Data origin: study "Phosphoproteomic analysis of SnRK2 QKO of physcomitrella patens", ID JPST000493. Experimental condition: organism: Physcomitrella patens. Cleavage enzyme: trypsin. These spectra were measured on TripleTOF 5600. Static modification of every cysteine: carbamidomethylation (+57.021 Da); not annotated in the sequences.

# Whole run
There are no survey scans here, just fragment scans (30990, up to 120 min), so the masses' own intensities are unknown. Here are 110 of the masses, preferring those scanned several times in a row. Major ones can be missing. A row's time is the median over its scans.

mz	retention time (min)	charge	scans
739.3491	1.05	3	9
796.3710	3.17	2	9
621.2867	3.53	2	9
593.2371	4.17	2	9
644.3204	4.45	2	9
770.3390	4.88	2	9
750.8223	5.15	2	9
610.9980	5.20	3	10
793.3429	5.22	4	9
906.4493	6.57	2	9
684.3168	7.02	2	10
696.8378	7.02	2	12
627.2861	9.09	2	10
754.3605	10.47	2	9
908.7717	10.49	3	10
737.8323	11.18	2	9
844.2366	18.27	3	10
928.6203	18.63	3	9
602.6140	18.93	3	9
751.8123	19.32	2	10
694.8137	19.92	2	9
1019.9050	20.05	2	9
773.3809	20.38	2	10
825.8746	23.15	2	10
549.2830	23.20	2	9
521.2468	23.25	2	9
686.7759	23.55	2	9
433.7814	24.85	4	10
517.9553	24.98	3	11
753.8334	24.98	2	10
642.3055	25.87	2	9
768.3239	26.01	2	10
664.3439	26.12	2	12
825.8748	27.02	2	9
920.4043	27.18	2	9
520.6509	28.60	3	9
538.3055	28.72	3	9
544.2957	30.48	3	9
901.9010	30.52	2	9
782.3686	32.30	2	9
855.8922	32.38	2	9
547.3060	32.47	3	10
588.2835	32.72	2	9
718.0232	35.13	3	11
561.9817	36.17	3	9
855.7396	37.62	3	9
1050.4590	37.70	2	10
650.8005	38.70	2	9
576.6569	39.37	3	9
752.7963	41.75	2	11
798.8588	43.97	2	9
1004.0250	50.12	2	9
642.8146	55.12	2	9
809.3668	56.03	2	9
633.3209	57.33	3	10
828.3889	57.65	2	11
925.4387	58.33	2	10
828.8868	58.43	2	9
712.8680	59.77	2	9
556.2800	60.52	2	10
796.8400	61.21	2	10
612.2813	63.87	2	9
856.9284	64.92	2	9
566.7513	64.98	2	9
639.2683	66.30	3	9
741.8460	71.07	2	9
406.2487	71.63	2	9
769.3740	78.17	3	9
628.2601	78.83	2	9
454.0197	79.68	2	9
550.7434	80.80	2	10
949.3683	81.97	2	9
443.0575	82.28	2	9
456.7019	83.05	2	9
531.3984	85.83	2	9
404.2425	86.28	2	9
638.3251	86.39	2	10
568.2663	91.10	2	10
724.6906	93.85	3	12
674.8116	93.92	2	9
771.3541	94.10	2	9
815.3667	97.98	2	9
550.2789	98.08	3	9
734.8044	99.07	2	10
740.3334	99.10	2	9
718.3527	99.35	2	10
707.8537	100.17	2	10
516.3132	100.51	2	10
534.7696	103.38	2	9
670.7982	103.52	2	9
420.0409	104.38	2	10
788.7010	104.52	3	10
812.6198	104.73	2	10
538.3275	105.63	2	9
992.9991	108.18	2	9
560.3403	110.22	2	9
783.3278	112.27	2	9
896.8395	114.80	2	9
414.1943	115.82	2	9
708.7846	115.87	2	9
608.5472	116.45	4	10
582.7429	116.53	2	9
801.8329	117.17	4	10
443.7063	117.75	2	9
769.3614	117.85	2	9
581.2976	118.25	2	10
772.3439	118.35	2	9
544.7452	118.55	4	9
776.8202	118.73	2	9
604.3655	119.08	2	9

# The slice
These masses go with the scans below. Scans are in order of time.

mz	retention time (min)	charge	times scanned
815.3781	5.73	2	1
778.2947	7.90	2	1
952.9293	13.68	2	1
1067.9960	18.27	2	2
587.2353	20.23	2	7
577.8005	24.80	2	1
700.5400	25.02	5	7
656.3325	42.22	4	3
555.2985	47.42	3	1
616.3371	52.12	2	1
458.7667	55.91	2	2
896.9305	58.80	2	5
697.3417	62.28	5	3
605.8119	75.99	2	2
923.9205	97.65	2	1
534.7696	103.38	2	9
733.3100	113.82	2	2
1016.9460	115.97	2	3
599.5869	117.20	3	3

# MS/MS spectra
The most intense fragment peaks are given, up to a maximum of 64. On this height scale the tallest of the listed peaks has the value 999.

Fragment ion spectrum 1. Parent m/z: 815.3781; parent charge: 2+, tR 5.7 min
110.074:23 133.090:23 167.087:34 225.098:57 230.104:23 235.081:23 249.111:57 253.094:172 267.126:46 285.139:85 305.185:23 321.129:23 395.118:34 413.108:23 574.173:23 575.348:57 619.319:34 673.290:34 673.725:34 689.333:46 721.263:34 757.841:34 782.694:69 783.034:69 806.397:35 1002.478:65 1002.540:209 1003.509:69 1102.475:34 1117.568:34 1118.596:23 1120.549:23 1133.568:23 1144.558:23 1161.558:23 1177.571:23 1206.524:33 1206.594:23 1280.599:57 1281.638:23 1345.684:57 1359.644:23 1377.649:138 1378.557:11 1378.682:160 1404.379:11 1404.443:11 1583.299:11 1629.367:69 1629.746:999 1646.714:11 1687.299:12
Peptide candidates:
  DHPYDPSQDSILSR: very likely
Identified fragments: 110.07 -> imm(H); 225.10 -> a2; 235.08 -> b2-H2O; 253.09 -> b2; 575.35 -> y5; 689.33 -> y12^2; 1002.54 -> y9; 1117.57 -> y10; 1280.60 -> y11; 1359.64 -> y12-H2O; 1377.65 -> y12; 1629.75 -> prec

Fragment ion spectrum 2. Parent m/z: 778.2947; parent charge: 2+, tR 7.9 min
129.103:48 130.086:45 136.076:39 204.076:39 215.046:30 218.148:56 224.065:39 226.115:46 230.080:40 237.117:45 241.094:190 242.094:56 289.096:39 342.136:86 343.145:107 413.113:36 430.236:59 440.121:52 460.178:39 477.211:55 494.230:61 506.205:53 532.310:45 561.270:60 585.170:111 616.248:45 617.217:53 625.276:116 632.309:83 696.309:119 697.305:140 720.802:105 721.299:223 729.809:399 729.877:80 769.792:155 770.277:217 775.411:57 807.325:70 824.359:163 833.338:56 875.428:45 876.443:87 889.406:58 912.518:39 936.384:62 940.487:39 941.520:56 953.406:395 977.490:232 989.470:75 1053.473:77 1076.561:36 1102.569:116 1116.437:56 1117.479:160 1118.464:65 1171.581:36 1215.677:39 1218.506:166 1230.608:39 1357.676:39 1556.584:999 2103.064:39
Peptide candidates:
  S[+79.9663]GNTYEQAMM[+15.9949]EAK: very likely
  SGNT[+79.9663]YEQAMM[+15.9949]EAK: long shot
Positional isomers that this scan does not fully resolve.
Identified fragments for the first candidate: 129.10 -> y1-H2O; 130.09 -> y1-NH3; 136.08 -> imm(Y); 218.15 -> y2; 241.09 -> b3-H3PO4; 342.14 -> b4-H3PO4; 440.12 -> b4; 477.21 -> y8^2; 494.23 -> y4; 561.27 -> y5-CH4SO; 585.17 -> b5-H2O; 625.28 -> y5; 632.31 -> y6-CH4SO; 696.31 -> y6; 769.79 -> prec-NH3^2; 807.33 -> y7-NH3; 824.36 -> y7; 833.34 -> b8-H3PO4; 936.38 -> y8-NH3; 953.41 -> y8

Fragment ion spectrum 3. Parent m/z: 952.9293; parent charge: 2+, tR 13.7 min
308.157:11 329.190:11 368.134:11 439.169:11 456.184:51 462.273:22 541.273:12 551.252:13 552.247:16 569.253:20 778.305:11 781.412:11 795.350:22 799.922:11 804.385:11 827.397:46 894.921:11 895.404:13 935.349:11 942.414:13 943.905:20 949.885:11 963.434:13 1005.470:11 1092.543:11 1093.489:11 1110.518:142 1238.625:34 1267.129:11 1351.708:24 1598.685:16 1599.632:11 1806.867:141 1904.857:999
Peptide candidates:
  S[+79.9663]GNSGALKPADSTFYGPR: toss-up
  SGNS[+79.9663]GALKPADSTFYGPR: long shot
Positional isomers that this scan does not fully resolve.
Identified fragments for the first candidate: 329.19 -> y3; 456.18 -> b6-H3PO4; 778.31 -> b8-NH3; 795.35 -> b8; 827.40 -> y7; 942.41 -> y8; 963.43 -> b10; 1093.49 -> y10-NH3; 1110.52 -> y10; 1238.63 -> y11; 1351.71 -> y12; 1904.86 -> prec

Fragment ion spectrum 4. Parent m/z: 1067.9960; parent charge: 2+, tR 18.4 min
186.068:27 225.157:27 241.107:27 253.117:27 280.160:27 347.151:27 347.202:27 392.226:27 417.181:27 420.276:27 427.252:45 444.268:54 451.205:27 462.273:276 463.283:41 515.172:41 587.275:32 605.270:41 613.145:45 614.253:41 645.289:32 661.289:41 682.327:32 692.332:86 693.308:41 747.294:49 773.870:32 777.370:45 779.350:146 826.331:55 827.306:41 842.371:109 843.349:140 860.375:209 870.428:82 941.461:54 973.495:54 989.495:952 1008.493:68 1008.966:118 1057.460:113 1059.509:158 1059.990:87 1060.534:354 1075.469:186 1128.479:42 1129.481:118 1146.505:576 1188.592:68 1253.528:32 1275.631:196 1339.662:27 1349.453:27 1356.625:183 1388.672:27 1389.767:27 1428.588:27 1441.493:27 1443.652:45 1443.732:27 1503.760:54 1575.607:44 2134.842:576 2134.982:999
Peptide candidates:
  SSQNTNDLSQAPLSSGNSNLT: very likely
Identified fragments: 587.28 -> y6-H2O; 614.25 -> b6-H2O; 692.33 -> y7; 747.29 -> b7; 779.35 -> y8; 842.37 -> b8-H2O; 843.35 -> b8-NH3; 860.38 -> b8; 989.50 -> y10; 1057.46 -> b10-H2O; 1060.53 -> y11; 1075.47 -> b10; 1128.48 -> b11-H2O; 1129.48 -> b11-NH3; 1146.51 -> b11; 1188.59 -> y12; 1275.63 -> y13; 1356.63 -> b13; 1443.65 -> b14; 2134.98 -> prec

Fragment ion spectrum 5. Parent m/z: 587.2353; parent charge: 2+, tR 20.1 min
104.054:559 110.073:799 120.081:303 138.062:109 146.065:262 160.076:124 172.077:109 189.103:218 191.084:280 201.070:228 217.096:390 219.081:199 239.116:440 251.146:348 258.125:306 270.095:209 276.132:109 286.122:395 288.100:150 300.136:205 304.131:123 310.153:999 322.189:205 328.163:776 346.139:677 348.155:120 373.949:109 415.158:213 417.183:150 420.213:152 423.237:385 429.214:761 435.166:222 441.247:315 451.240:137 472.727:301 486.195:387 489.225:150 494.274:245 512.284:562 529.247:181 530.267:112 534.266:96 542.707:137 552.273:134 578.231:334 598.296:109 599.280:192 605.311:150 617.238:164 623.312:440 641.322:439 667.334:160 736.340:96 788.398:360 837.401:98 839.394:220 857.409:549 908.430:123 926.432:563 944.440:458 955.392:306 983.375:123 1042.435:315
Peptide candidates:
  MSSFT[+79.9663]LS[+79.9663]LK: toss-up
  MSS[+79.9663]FTLS[+79.9663]LK: long shot
Positional isomers that this scan does not fully resolve.
Identified fragments for the first candidate: 104.05 -> imm(M); 120.08 -> imm(F); 191.08 -> a2; 201.07 -> b2-H2O; 219.08 -> b2; 288.10 -> b3-H2O; 429.21 -> y7-H3PO4^2; 435.17 -> b4-H2O; 472.73 -> y8-H3PO4^2; 578.23 -> prec-H2O^2; 623.31 -> y5-H3PO4; 857.41 -> y7-H3PO4; 944.44 -> y8-H3PO4; 955.39 -> y7; 1042.44 -> y8

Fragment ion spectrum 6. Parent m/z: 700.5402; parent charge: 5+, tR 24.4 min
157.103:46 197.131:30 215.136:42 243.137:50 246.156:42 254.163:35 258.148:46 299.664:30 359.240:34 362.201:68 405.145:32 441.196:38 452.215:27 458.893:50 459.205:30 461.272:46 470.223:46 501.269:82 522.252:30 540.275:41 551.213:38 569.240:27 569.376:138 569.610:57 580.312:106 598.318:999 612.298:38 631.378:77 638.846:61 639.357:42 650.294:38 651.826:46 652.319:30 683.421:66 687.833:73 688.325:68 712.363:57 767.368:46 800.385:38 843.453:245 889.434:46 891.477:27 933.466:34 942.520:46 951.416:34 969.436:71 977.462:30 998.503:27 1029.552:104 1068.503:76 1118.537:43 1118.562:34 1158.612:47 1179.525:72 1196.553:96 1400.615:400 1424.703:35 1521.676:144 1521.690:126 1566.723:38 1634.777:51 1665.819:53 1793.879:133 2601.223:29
Peptide candidates:
  RPLKPSRS[+79.9663]DAADM[+15.9949]LAQVESNHTVVSDPPEQK: toss-up
  RPLKPS[+79.9663]RSDAADM[+15.9949]LAQVESNHTVVSDPPEQK: toss-up
Positional isomers that this scan does not fully resolve.
Identified fragments for the first candidate: 254.16 -> b2; 258.15 -> y2-NH3; 299.66 -> y5^2; 405.15 -> int AADM[+15.9949]; 452.22 -> int PPEQ; 458.89 -> b12^3; 501.27 -> y4; 580.31 -> y5-H2O; 598.32 -> y5; 638.85 -> b12-H3PO4^2; 687.83 -> b12^2; 712.36 -> b13-H3PO4^2; 800.39 -> y7; 998.50 -> y9; 1521.69 -> b13; 1566.72 -> y14; 1634.78 -> b14; 1665.82 -> y15; 1793.88 -> y16

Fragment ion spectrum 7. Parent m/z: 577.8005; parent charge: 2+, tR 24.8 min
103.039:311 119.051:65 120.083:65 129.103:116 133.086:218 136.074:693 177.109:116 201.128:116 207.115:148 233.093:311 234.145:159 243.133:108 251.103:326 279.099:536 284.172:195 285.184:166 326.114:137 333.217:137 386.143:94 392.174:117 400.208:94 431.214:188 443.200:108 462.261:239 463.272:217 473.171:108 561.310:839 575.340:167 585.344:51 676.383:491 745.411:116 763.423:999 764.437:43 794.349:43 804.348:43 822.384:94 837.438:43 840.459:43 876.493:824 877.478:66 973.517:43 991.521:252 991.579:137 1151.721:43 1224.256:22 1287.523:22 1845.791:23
Peptide candidates:
  YDLSTIEVSK: near certain
Identified fragments: 129.10 -> y1-H2O; 136.07 -> imm(Y); 234.15 -> y2; 243.13 -> int IE; 251.10 -> a2; 279.10 -> b2; 333.22 -> y3; 392.17 -> b3; 431.21 -> int STIE; 462.26 -> y4; 575.34 -> y5; 676.38 -> y6; 745.41 -> y7-H2O; 763.42 -> y7; 822.38 -> b7; 876.49 -> y8; 973.52 -> y9-H2O; 991.52 -> y9

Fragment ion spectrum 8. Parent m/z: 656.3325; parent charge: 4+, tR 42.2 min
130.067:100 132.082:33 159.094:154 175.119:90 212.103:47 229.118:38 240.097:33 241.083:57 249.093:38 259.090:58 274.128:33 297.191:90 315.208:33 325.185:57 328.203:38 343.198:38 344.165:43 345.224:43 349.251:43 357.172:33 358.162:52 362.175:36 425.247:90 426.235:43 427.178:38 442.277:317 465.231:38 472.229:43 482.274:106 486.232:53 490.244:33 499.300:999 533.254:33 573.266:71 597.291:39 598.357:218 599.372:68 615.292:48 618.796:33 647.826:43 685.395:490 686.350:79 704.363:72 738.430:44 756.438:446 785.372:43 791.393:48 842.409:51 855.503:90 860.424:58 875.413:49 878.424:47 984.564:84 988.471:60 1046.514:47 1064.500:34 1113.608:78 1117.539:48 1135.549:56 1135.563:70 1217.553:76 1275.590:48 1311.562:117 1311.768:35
Peptide candidates:
  AGTIM[+15.9949]TLSSWATSSVEEVASVGPGIR: near certain
Identified fragments: 159.09 -> imm(W); 175.12 -> y1; 212.10 -> b3-H2O; 229.12 -> int VE; 241.08 -> int EE-H2O; 249.09 -> int M[+15.9949]T; 259.09 -> int EE; 325.19 -> b4-H2O; 328.20 -> y3-NH3; 343.20 -> b4; 344.17 -> int TIM[+15.9949]-H2O; 345.22 -> y3; 358.16 -> int VEE; 362.18 -> int TIM[+15.9949]; 425.25 -> y4-NH3; 426.24 -> b5-CH4SO; 442.28 -> y4; 472.23 -> b5-H2O; 482.27 -> y5-NH3; 499.30 -> y5; 573.27 -> b6-H2O; 598.36 -> y6; 685.40 -> y7; 686.35 -> b7-H2O; 704.36 -> b7; 738.43 -> y8-H2O; 756.44 -> y8; 791.39 -> b8; 855.50 -> y9; 860.42 -> b9-H2O; 878.42 -> b9; 984.56 -> y10; 1046.51 -> b10-H2O; 1064.50 -> b10; 1113.61 -> y11; 1117.54 -> b11-H2O; 1135.55 -> b11

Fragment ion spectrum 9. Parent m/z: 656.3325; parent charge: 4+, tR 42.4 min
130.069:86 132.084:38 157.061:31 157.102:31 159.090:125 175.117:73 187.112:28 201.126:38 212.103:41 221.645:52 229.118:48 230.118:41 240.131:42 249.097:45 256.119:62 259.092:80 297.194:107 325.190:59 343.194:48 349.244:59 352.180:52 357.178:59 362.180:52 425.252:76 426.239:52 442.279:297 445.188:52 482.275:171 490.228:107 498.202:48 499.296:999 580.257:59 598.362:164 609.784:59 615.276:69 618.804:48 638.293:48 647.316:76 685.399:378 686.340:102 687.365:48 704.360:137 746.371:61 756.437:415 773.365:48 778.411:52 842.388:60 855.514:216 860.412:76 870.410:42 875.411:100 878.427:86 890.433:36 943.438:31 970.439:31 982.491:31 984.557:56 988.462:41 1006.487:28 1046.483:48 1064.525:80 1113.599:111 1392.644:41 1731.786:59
The same precursor as scan 8 and at about the same time. The peaks in common include that scan's y4, y5, y6, y7, y8, y9, y10 and y11.
Peptide candidates:
  AGTIM[+15.9949]TLSSWATSSVEEVASVGPGIR: near certain
Identified fragments: 159.09 -> imm(W); 175.12 -> y1; 212.10 -> b3-H2O; 221.65 -> y4^2; 229.12 -> int VE; 230.12 -> b3; 259.09 -> int EE; 325.19 -> b4-H2O; 343.19 -> b4; 425.25 -> y4-NH3; 442.28 -> y4; 482.28 -> y5-NH3; 490.23 -> b5; 499.30 -> y5; 598.36 -> y6; 685.40 -> y7; 704.36 -> b7; 756.44 -> y8; 855.51 -> y9; 860.41 -> b9-H2O; 878.43 -> b9; 984.56 -> y10; 1046.48 -> b10-H2O; 1064.53 -> b10; 1113.60 -> y11; 1392.64 -> b14-H2O

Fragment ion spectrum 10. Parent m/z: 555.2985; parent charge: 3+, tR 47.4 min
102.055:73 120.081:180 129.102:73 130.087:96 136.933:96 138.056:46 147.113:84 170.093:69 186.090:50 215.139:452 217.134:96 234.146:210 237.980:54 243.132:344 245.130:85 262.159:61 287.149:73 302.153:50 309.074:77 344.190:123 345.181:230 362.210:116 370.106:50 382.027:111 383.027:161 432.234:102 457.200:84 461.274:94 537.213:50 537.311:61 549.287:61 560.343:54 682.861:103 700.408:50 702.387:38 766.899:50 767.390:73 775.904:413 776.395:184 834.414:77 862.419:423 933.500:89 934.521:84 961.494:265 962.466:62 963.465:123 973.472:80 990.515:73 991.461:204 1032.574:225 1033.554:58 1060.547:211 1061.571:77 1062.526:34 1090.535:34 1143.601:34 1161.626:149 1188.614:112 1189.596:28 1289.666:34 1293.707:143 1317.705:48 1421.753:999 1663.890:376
Peptide candidates:
  LEGAFRPFGEVVQSK: near certain
Identified fragments: 102.06 -> imm(E); 120.08 -> imm(F); 129.10 -> y1-H2O; 130.09 -> y1-NH3; 147.11 -> y1; 215.14 -> a2; 217.13 -> int PF-CO; 234.15 -> y2; 243.13 -> b2; 245.13 -> int PF; 302.15 -> int PFG; 344.19 -> y3-H2O; 345.18 -> y3-NH3; 362.21 -> y3; 432.23 -> int GAFR; 461.27 -> y4; 549.29 -> prec-H2O^3; 560.34 -> y5; 682.86 -> y12^2; 702.39 -> y13-H2O^2; 766.90 -> y14-H2O^2; 767.39 -> y14-NH3^2; 775.90 -> y14^2; 990.52 -> y9; 1293.71 -> y11; 1421.75 -> y13; 1663.89 -> prec

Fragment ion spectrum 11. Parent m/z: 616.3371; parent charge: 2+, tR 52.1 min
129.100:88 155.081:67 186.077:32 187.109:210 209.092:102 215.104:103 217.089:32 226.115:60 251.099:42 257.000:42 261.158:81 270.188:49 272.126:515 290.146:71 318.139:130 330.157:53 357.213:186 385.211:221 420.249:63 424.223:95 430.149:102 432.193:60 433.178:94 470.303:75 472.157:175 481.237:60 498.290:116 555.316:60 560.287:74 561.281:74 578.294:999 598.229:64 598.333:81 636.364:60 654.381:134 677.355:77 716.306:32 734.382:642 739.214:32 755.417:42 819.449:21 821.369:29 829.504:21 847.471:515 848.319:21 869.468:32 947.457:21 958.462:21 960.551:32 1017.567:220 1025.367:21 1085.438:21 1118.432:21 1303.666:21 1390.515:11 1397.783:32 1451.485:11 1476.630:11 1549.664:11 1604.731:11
Peptide candidates:
  DVGLLGVPGYNK: near certain
Identified fragments: 155.08 -> int PG; 187.11 -> a2; 215.10 -> b2; 261.16 -> y2; 272.13 -> b3; 357.21 -> a4; 385.21 -> b4; 424.22 -> y3; 481.24 -> y4; 498.29 -> b5; 555.32 -> b6; 578.29 -> y5; 636.36 -> b7-H2O; 654.38 -> b7; 677.36 -> y6; 734.38 -> y7; 847.47 -> y8; 960.55 -> y9; 1017.57 -> y10

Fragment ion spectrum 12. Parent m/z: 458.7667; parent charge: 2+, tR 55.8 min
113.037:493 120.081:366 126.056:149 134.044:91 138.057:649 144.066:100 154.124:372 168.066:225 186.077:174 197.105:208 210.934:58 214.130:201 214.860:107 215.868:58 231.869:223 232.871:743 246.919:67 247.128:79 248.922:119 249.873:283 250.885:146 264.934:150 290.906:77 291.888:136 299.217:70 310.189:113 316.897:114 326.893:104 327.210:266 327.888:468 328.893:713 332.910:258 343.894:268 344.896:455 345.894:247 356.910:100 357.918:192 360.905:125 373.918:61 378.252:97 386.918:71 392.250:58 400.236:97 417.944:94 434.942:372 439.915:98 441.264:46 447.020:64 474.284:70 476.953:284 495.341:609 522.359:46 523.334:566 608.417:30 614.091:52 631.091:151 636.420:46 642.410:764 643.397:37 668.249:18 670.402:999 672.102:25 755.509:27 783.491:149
Peptide candidates:
  GRLPVFLD: very likely
Identified fragments: 120.08 -> imm(F); 134.04 -> y1; 197.11 -> b2-NH3; 214.13 -> b2; 247.13 -> y2; 299.22 -> a3; 310.19 -> b3-NH3; 327.21 -> b3; 392.25 -> b7^2; 495.34 -> a5; 523.33 -> b5; 642.41 -> a6; 670.40 -> b6; 783.49 -> b7

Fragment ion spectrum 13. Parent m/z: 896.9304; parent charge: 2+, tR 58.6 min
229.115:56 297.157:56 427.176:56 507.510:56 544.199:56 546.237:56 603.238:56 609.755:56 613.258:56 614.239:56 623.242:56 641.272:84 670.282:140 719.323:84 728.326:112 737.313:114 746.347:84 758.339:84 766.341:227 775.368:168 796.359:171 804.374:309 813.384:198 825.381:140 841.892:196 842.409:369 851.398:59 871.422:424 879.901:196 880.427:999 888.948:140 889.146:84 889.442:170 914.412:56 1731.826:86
Peptide candidates: not identified

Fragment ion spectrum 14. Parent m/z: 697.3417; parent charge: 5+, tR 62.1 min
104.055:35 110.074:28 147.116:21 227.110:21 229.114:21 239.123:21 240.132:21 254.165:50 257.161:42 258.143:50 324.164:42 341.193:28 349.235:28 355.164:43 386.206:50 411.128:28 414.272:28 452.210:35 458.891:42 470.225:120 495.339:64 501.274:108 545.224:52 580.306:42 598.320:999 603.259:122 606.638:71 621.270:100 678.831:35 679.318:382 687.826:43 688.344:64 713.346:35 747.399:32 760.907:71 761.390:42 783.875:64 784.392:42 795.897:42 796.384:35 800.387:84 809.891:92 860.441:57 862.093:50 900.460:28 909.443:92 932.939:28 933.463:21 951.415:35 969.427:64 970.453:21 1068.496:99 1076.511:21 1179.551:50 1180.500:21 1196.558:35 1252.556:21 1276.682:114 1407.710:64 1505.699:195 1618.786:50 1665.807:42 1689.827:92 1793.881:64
Peptide candidates:
  RPLKPSRS[+79.9663]DAADMLAQVESNHTVVSDPPEQK: toss-up
  RPLKPS[+79.9663]RSDAADMLAQVESNHTVVSDPPEQK: toss-up
Positional isomers that this scan does not fully resolve.
Identified fragments for the first candidate: 104.06 -> imm(M); 110.07 -> imm(H); 254.17 -> b2; 257.16 -> y2-H2O; 258.14 -> y2-NH3; 341.19 -> int PSR; 349.24 -> b3-H2O; 355.16 -> int PEQ; 386.21 -> y3-H2O; 458.89 -> b12^3; 495.34 -> b4; 501.27 -> y4; 580.31 -> y5-H2O; 598.32 -> y5; 606.64 -> b16^3; 678.83 -> b12-H2O^2; 679.32 -> b12-NH3^2; 687.83 -> b12^2; 713.35 -> y6; 760.91 -> b14-H3PO4^2; 783.88 -> y14^2; 800.39 -> y7; 809.89 -> b14^2; 860.44 -> b16-H3PO4^2; 862.09 -> b23^3; 909.44 -> b16^2; 932.94 -> y17^2; 1276.68 -> b12-H3PO4; 1407.71 -> b13-H3PO4; 1505.70 -> b13; 1618.79 -> b14; 1665.81 -> y15; 1689.83 -> b15; 1793.88 -> y16

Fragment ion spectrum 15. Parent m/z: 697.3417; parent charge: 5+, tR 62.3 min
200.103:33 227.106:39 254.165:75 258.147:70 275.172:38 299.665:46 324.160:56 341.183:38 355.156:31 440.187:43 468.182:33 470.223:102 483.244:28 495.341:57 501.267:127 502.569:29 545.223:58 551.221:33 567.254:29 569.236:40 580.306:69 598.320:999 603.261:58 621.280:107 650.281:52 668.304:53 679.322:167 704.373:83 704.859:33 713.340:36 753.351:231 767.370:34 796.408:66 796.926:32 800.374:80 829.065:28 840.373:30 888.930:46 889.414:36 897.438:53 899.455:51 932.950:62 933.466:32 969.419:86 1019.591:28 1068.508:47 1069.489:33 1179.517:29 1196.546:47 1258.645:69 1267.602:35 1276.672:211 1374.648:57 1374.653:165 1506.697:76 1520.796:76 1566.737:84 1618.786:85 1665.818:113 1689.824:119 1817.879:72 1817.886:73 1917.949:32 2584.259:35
Peptide candidates:
  RPLKPSRS[+79.9663]DAADMLAQVESNHTVVSDPPEQK: toss-up
  RPLKPS[+79.9663]RSDAADMLAQVESNHTVVSDPPEQK: toss-up
Positional isomers that this scan does not fully resolve.
Identified fragments for the first candidate: 200.10 -> int AQ; 254.17 -> b2; 258.15 -> y2-NH3; 275.17 -> y2; 299.67 -> y5^2; 440.19 -> int SNHT; 468.18 -> int ESNH; 495.34 -> b4; 501.27 -> y4; 502.57 -> b13^3; 580.31 -> y5-H2O; 598.32 -> y5; 679.32 -> b12-NH3^2; 704.37 -> b13-H3PO4^2; 713.34 -> y6; 753.35 -> b13^2; 796.41 -> b15-H3PO4^2; 800.37 -> y7; 829.07 -> b22^3; 888.93 -> y16-NH3^2; 897.44 -> y16^2; 899.46 -> y8; 932.95 -> y17^2; 1019.59 -> b9-H3PO4; 1276.67 -> b12-H3PO4; 1374.65 -> b12; 1520.80 -> b14-H3PO4; 1566.74 -> y14; 1618.79 -> b14; 1665.82 -> y15; 1689.82 -> b15; 1817.88 -> b16; 2584.26 -> b23

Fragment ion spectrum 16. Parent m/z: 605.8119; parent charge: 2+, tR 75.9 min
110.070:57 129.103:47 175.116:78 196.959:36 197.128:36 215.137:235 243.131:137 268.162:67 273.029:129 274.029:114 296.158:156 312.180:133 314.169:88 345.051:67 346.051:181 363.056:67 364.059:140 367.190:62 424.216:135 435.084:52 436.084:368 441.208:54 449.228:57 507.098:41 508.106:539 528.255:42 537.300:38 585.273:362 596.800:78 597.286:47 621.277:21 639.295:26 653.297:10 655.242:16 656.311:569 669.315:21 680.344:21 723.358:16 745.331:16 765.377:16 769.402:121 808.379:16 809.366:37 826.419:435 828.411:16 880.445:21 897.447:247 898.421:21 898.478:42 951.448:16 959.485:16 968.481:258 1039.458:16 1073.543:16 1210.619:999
Peptide candidates:
  ELAAGLAGSEHR: near certain
Identified fragments: 110.07 -> imm(H); 175.12 -> y1; 215.14 -> a2; 243.13 -> b2; 296.16 -> b3-H2O; 312.18 -> y2; 314.17 -> b3; 424.22 -> b5-H2O; 449.23 -> y9^2; 528.26 -> y4; 537.30 -> b6-H2O; 585.27 -> y5; 596.80 -> prec-H2O^2; 639.30 -> y6-NH3; 656.31 -> y6; 769.40 -> y7; 826.42 -> y8; 880.45 -> y9-NH3; 897.45 -> y9; 951.45 -> y10-NH3; 968.48 -> y10; 1210.62 -> prec

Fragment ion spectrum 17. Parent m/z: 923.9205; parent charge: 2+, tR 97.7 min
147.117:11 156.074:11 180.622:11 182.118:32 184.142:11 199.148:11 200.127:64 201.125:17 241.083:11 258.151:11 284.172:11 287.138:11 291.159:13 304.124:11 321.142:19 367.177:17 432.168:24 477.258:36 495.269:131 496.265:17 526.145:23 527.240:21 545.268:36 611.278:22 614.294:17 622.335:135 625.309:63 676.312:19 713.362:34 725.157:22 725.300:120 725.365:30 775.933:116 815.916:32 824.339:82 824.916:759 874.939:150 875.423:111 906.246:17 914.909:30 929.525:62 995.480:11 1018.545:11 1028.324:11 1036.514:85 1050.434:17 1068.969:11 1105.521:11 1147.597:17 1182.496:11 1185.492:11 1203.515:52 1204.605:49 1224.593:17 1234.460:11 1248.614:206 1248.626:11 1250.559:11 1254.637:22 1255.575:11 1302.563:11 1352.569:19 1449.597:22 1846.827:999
Peptide candidates:
  TSDQLVS[+79.9663]PGSGSGVPGGHK: very likely
Identified fragments: 284.17 -> y2; 432.17 -> b4; 495.27 -> y5; 527.24 -> b5-H2O; 874.94 -> prec-H3PO4^2; 914.91 -> prec-H2O^2; 1036.51 -> y12; 1105.52 -> y13-H3PO4; 1185.49 -> y13-H2O; 1203.52 -> y13; 1204.61 -> y14-H3PO4; 1302.56 -> y14; 1352.57 -> b14; 1449.60 -> b15; 1846.83 -> prec

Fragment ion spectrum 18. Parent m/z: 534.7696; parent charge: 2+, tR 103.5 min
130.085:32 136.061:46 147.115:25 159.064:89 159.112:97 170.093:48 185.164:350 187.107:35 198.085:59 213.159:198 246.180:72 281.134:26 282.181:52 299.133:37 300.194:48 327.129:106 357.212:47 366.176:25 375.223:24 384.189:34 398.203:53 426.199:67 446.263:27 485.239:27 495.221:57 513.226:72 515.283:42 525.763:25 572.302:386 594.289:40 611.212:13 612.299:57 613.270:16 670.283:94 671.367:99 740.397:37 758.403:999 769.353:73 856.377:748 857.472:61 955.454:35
Peptide candidates:
  LVSVGS[+79.9663]AEVK: near certain
Identified fragments: 130.09 -> y1-NH3; 147.12 -> y1; 159.11 -> int VS-CO; 185.16 -> a2; 187.11 -> int VS; 213.16 -> b2; 246.18 -> y2; 282.18 -> b3-H2O; 300.19 -> b3; 327.13 -> y6-NH3^2; 357.21 -> y3-H2O; 375.22 -> y3; 446.26 -> y4; 515.28 -> y5-H3PO4; 525.76 -> prec-H2O^2; 572.30 -> y6-H3PO4; 613.27 -> y5; 670.28 -> y6; 671.37 -> y7-H3PO4; 758.40 -> y8-H3PO4; 769.35 -> y7; 856.38 -> y8; 857.47 -> y9-H3PO4; 955.45 -> y9

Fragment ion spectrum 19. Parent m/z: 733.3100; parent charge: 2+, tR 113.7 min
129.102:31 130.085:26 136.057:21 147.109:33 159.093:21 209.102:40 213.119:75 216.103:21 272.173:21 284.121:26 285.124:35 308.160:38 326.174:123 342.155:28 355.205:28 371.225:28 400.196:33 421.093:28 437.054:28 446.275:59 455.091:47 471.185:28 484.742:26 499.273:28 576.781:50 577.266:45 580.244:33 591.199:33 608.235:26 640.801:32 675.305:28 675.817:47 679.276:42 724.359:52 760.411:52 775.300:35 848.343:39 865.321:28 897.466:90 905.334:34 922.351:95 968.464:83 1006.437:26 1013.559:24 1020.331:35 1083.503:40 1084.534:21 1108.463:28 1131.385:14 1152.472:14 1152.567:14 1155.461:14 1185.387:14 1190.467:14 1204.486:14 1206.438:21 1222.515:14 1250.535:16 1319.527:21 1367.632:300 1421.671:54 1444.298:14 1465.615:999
Peptide candidates:
  TNS[+79.9663]DAHANEWLK: near certain
Identified fragments: 129.10 -> y1-H2O; 130.09 -> y1-NH3; 159.09 -> imm(W); 216.10 -> b2; 285.12 -> b3-H3PO4; 446.28 -> y3; 471.19 -> b5-H3PO4; 484.74 -> y8^2; 576.78 -> y10-H3PO4^2; 608.24 -> b6-H3PO4; 679.28 -> b7-H3PO4; 760.41 -> y6; 897.47 -> y7; 922.35 -> b9-H3PO4; 1020.33 -> b9; 1083.50 -> y9; 1108.46 -> b10-H3PO4; 1152.57 -> y10-H3PO4; 1206.44 -> b10; 1250.54 -> y10; 1319.53 -> b11; 1465.62 -> prec

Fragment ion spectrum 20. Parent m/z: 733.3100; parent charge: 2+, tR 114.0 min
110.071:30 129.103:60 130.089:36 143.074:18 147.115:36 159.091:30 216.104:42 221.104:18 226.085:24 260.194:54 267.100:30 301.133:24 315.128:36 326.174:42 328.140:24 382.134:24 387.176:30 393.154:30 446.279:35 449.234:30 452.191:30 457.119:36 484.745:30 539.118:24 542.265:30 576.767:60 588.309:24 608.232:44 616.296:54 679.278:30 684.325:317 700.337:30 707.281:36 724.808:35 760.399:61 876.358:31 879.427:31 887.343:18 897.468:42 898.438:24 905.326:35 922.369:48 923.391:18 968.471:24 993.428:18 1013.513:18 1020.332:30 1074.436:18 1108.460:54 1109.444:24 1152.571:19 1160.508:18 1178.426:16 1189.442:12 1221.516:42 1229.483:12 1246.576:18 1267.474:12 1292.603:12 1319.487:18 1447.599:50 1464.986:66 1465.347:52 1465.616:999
Same precursor as scan 19 and at about the same time. Shared peaks include that scan's b9, y3, y6, y7 and y8^2.
Peptide candidates:
  TNS[+79.9663]DAHANEWLK: likely
  T[+79.9663]NSDAHANEWLK: long shot
Positional isomers that this scan does not fully resolve.
Identified fragments for the first candidate: 110.07 -> imm(H); 129.10 -> y1-H2O; 130.09 -> y1-NH3; 147.12 -> y1; 159.09 -> imm(W); 260.19 -> y2; 315.13 -> int ANE; 446.28 -> y3; 449.23 -> y7^2; 452.19 -> int HANE; 484.75 -> y8^2; 542.27 -> y9^2; 576.77 -> y10-H3PO4^2; 608.23 -> b6-H3PO4; 679.28 -> b7-H3PO4; 684.33 -> prec-H3PO4^2; 724.81 -> prec-NH3^2; 760.40 -> y6; 897.47 -> y7; 922.37 -> b9-H3PO4; 1020.33 -> b9; 1108.46 -> b10-H3PO4; 1221.52 -> b11-H3PO4; 1319.49 -> b11; 1465.62 -> prec

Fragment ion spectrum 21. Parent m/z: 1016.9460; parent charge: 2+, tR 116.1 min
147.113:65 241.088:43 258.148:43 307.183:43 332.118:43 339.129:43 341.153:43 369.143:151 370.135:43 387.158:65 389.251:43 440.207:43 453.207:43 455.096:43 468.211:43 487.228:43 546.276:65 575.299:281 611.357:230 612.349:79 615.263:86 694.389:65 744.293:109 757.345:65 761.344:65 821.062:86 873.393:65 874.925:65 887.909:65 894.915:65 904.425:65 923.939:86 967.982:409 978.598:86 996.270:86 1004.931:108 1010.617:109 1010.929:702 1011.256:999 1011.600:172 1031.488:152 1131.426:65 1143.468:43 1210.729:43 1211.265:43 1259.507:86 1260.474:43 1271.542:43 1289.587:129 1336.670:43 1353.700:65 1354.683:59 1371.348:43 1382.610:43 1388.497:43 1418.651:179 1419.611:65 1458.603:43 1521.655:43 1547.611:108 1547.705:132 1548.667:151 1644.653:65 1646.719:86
Peptide candidates:
  EEQVEEEEQEQAGEIEK: near certain
Identified fragments: 147.11 -> y1; 258.15 -> y2-H2O; 369.14 -> b3-H2O; 387.16 -> b3; 468.21 -> b4-H2O; 575.30 -> y5; 615.26 -> b5; 744.29 -> b6; 887.91 -> y15^2; 1031.49 -> y9; 1259.51 -> b10; 1289.59 -> y11; 1418.65 -> y12; 1458.60 -> b12; 1644.65 -> b14; 1646.72 -> y14

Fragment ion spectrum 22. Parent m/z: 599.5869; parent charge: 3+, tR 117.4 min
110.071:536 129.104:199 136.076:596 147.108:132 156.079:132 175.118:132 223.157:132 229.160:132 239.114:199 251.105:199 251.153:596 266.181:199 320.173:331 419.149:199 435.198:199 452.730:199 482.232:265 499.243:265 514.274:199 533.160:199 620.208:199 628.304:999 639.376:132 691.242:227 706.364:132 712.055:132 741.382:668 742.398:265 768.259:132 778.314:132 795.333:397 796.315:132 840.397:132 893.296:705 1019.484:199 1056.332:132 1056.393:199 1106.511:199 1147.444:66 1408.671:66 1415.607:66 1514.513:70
Peptide candidates:
  HLS[+79.9663]DSASDYLENTHK: very likely
  HLSDS[+79.9663]ASDYLENTHK: long shot
Positional isomers that this scan does not fully resolve.
Identified fragments for the first candidate: 110.07 -> imm(H); 129.10 -> y1-H2O; 136.08 -> imm(Y); 223.16 -> a2; 239.11 -> int TH; 251.15 -> b2; 320.17 -> b3-H3PO4; 435.20 -> b4-H3PO4; 452.73 -> y7^2; 482.23 -> y4-NH3; 620.21 -> b5; 628.30 -> y5; 691.24 -> b6; 741.38 -> y6; 795.33 -> b8-H3PO4; 893.30 -> b8; 1019.48 -> y8; 1106.51 -> y9; 1415.61 -> b13-H3PO4

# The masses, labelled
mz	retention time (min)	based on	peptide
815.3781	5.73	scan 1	DHPYDPSQDSILSR
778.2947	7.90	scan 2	S[+79.9663]GNTYEQAMM[+15.9949]EAK (site uncertain)
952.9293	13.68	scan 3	S[+79.9663]GNSGALKPADSTFYGPR (site uncertain)
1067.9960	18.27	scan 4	SSQNTNDLSQAPLSSGNSNLT
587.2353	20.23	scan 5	MSSFT[+79.9663]LS[+79.9663]LK (site uncertain)
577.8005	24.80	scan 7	YDLSTIEVSK
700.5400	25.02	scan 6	RPLKPSRS[+79.9663]DAADM[+15.9949]LAQVESNHTVVSDPPEQK (site uncertain)
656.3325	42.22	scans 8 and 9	AGTIM[+15.9949]TLSSWATSSVEEVASVGPGIR
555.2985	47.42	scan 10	LEGAFRPFGEVVQSK
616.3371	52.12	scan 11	DVGLLGVPGYNK
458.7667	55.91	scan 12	GRLPVFLD
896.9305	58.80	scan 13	unlabelled
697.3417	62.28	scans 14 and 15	RPLKPSRS[+79.9663]DAADMLAQVESNHTVVSDPPEQK (site uncertain)
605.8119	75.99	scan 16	ELAAGLAGSEHR
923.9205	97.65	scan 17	TSDQLVS[+79.9663]PGSGSGVPGGHK
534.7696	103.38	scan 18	LVSVGS[+79.9663]AEVK
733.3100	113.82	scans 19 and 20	TNS[+79.9663]DAHANEWLK
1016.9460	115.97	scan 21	EEQVEEEEQEQAGEIEK
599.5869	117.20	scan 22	HLS[+79.9663]DSASDYLENTHK (site uncertain)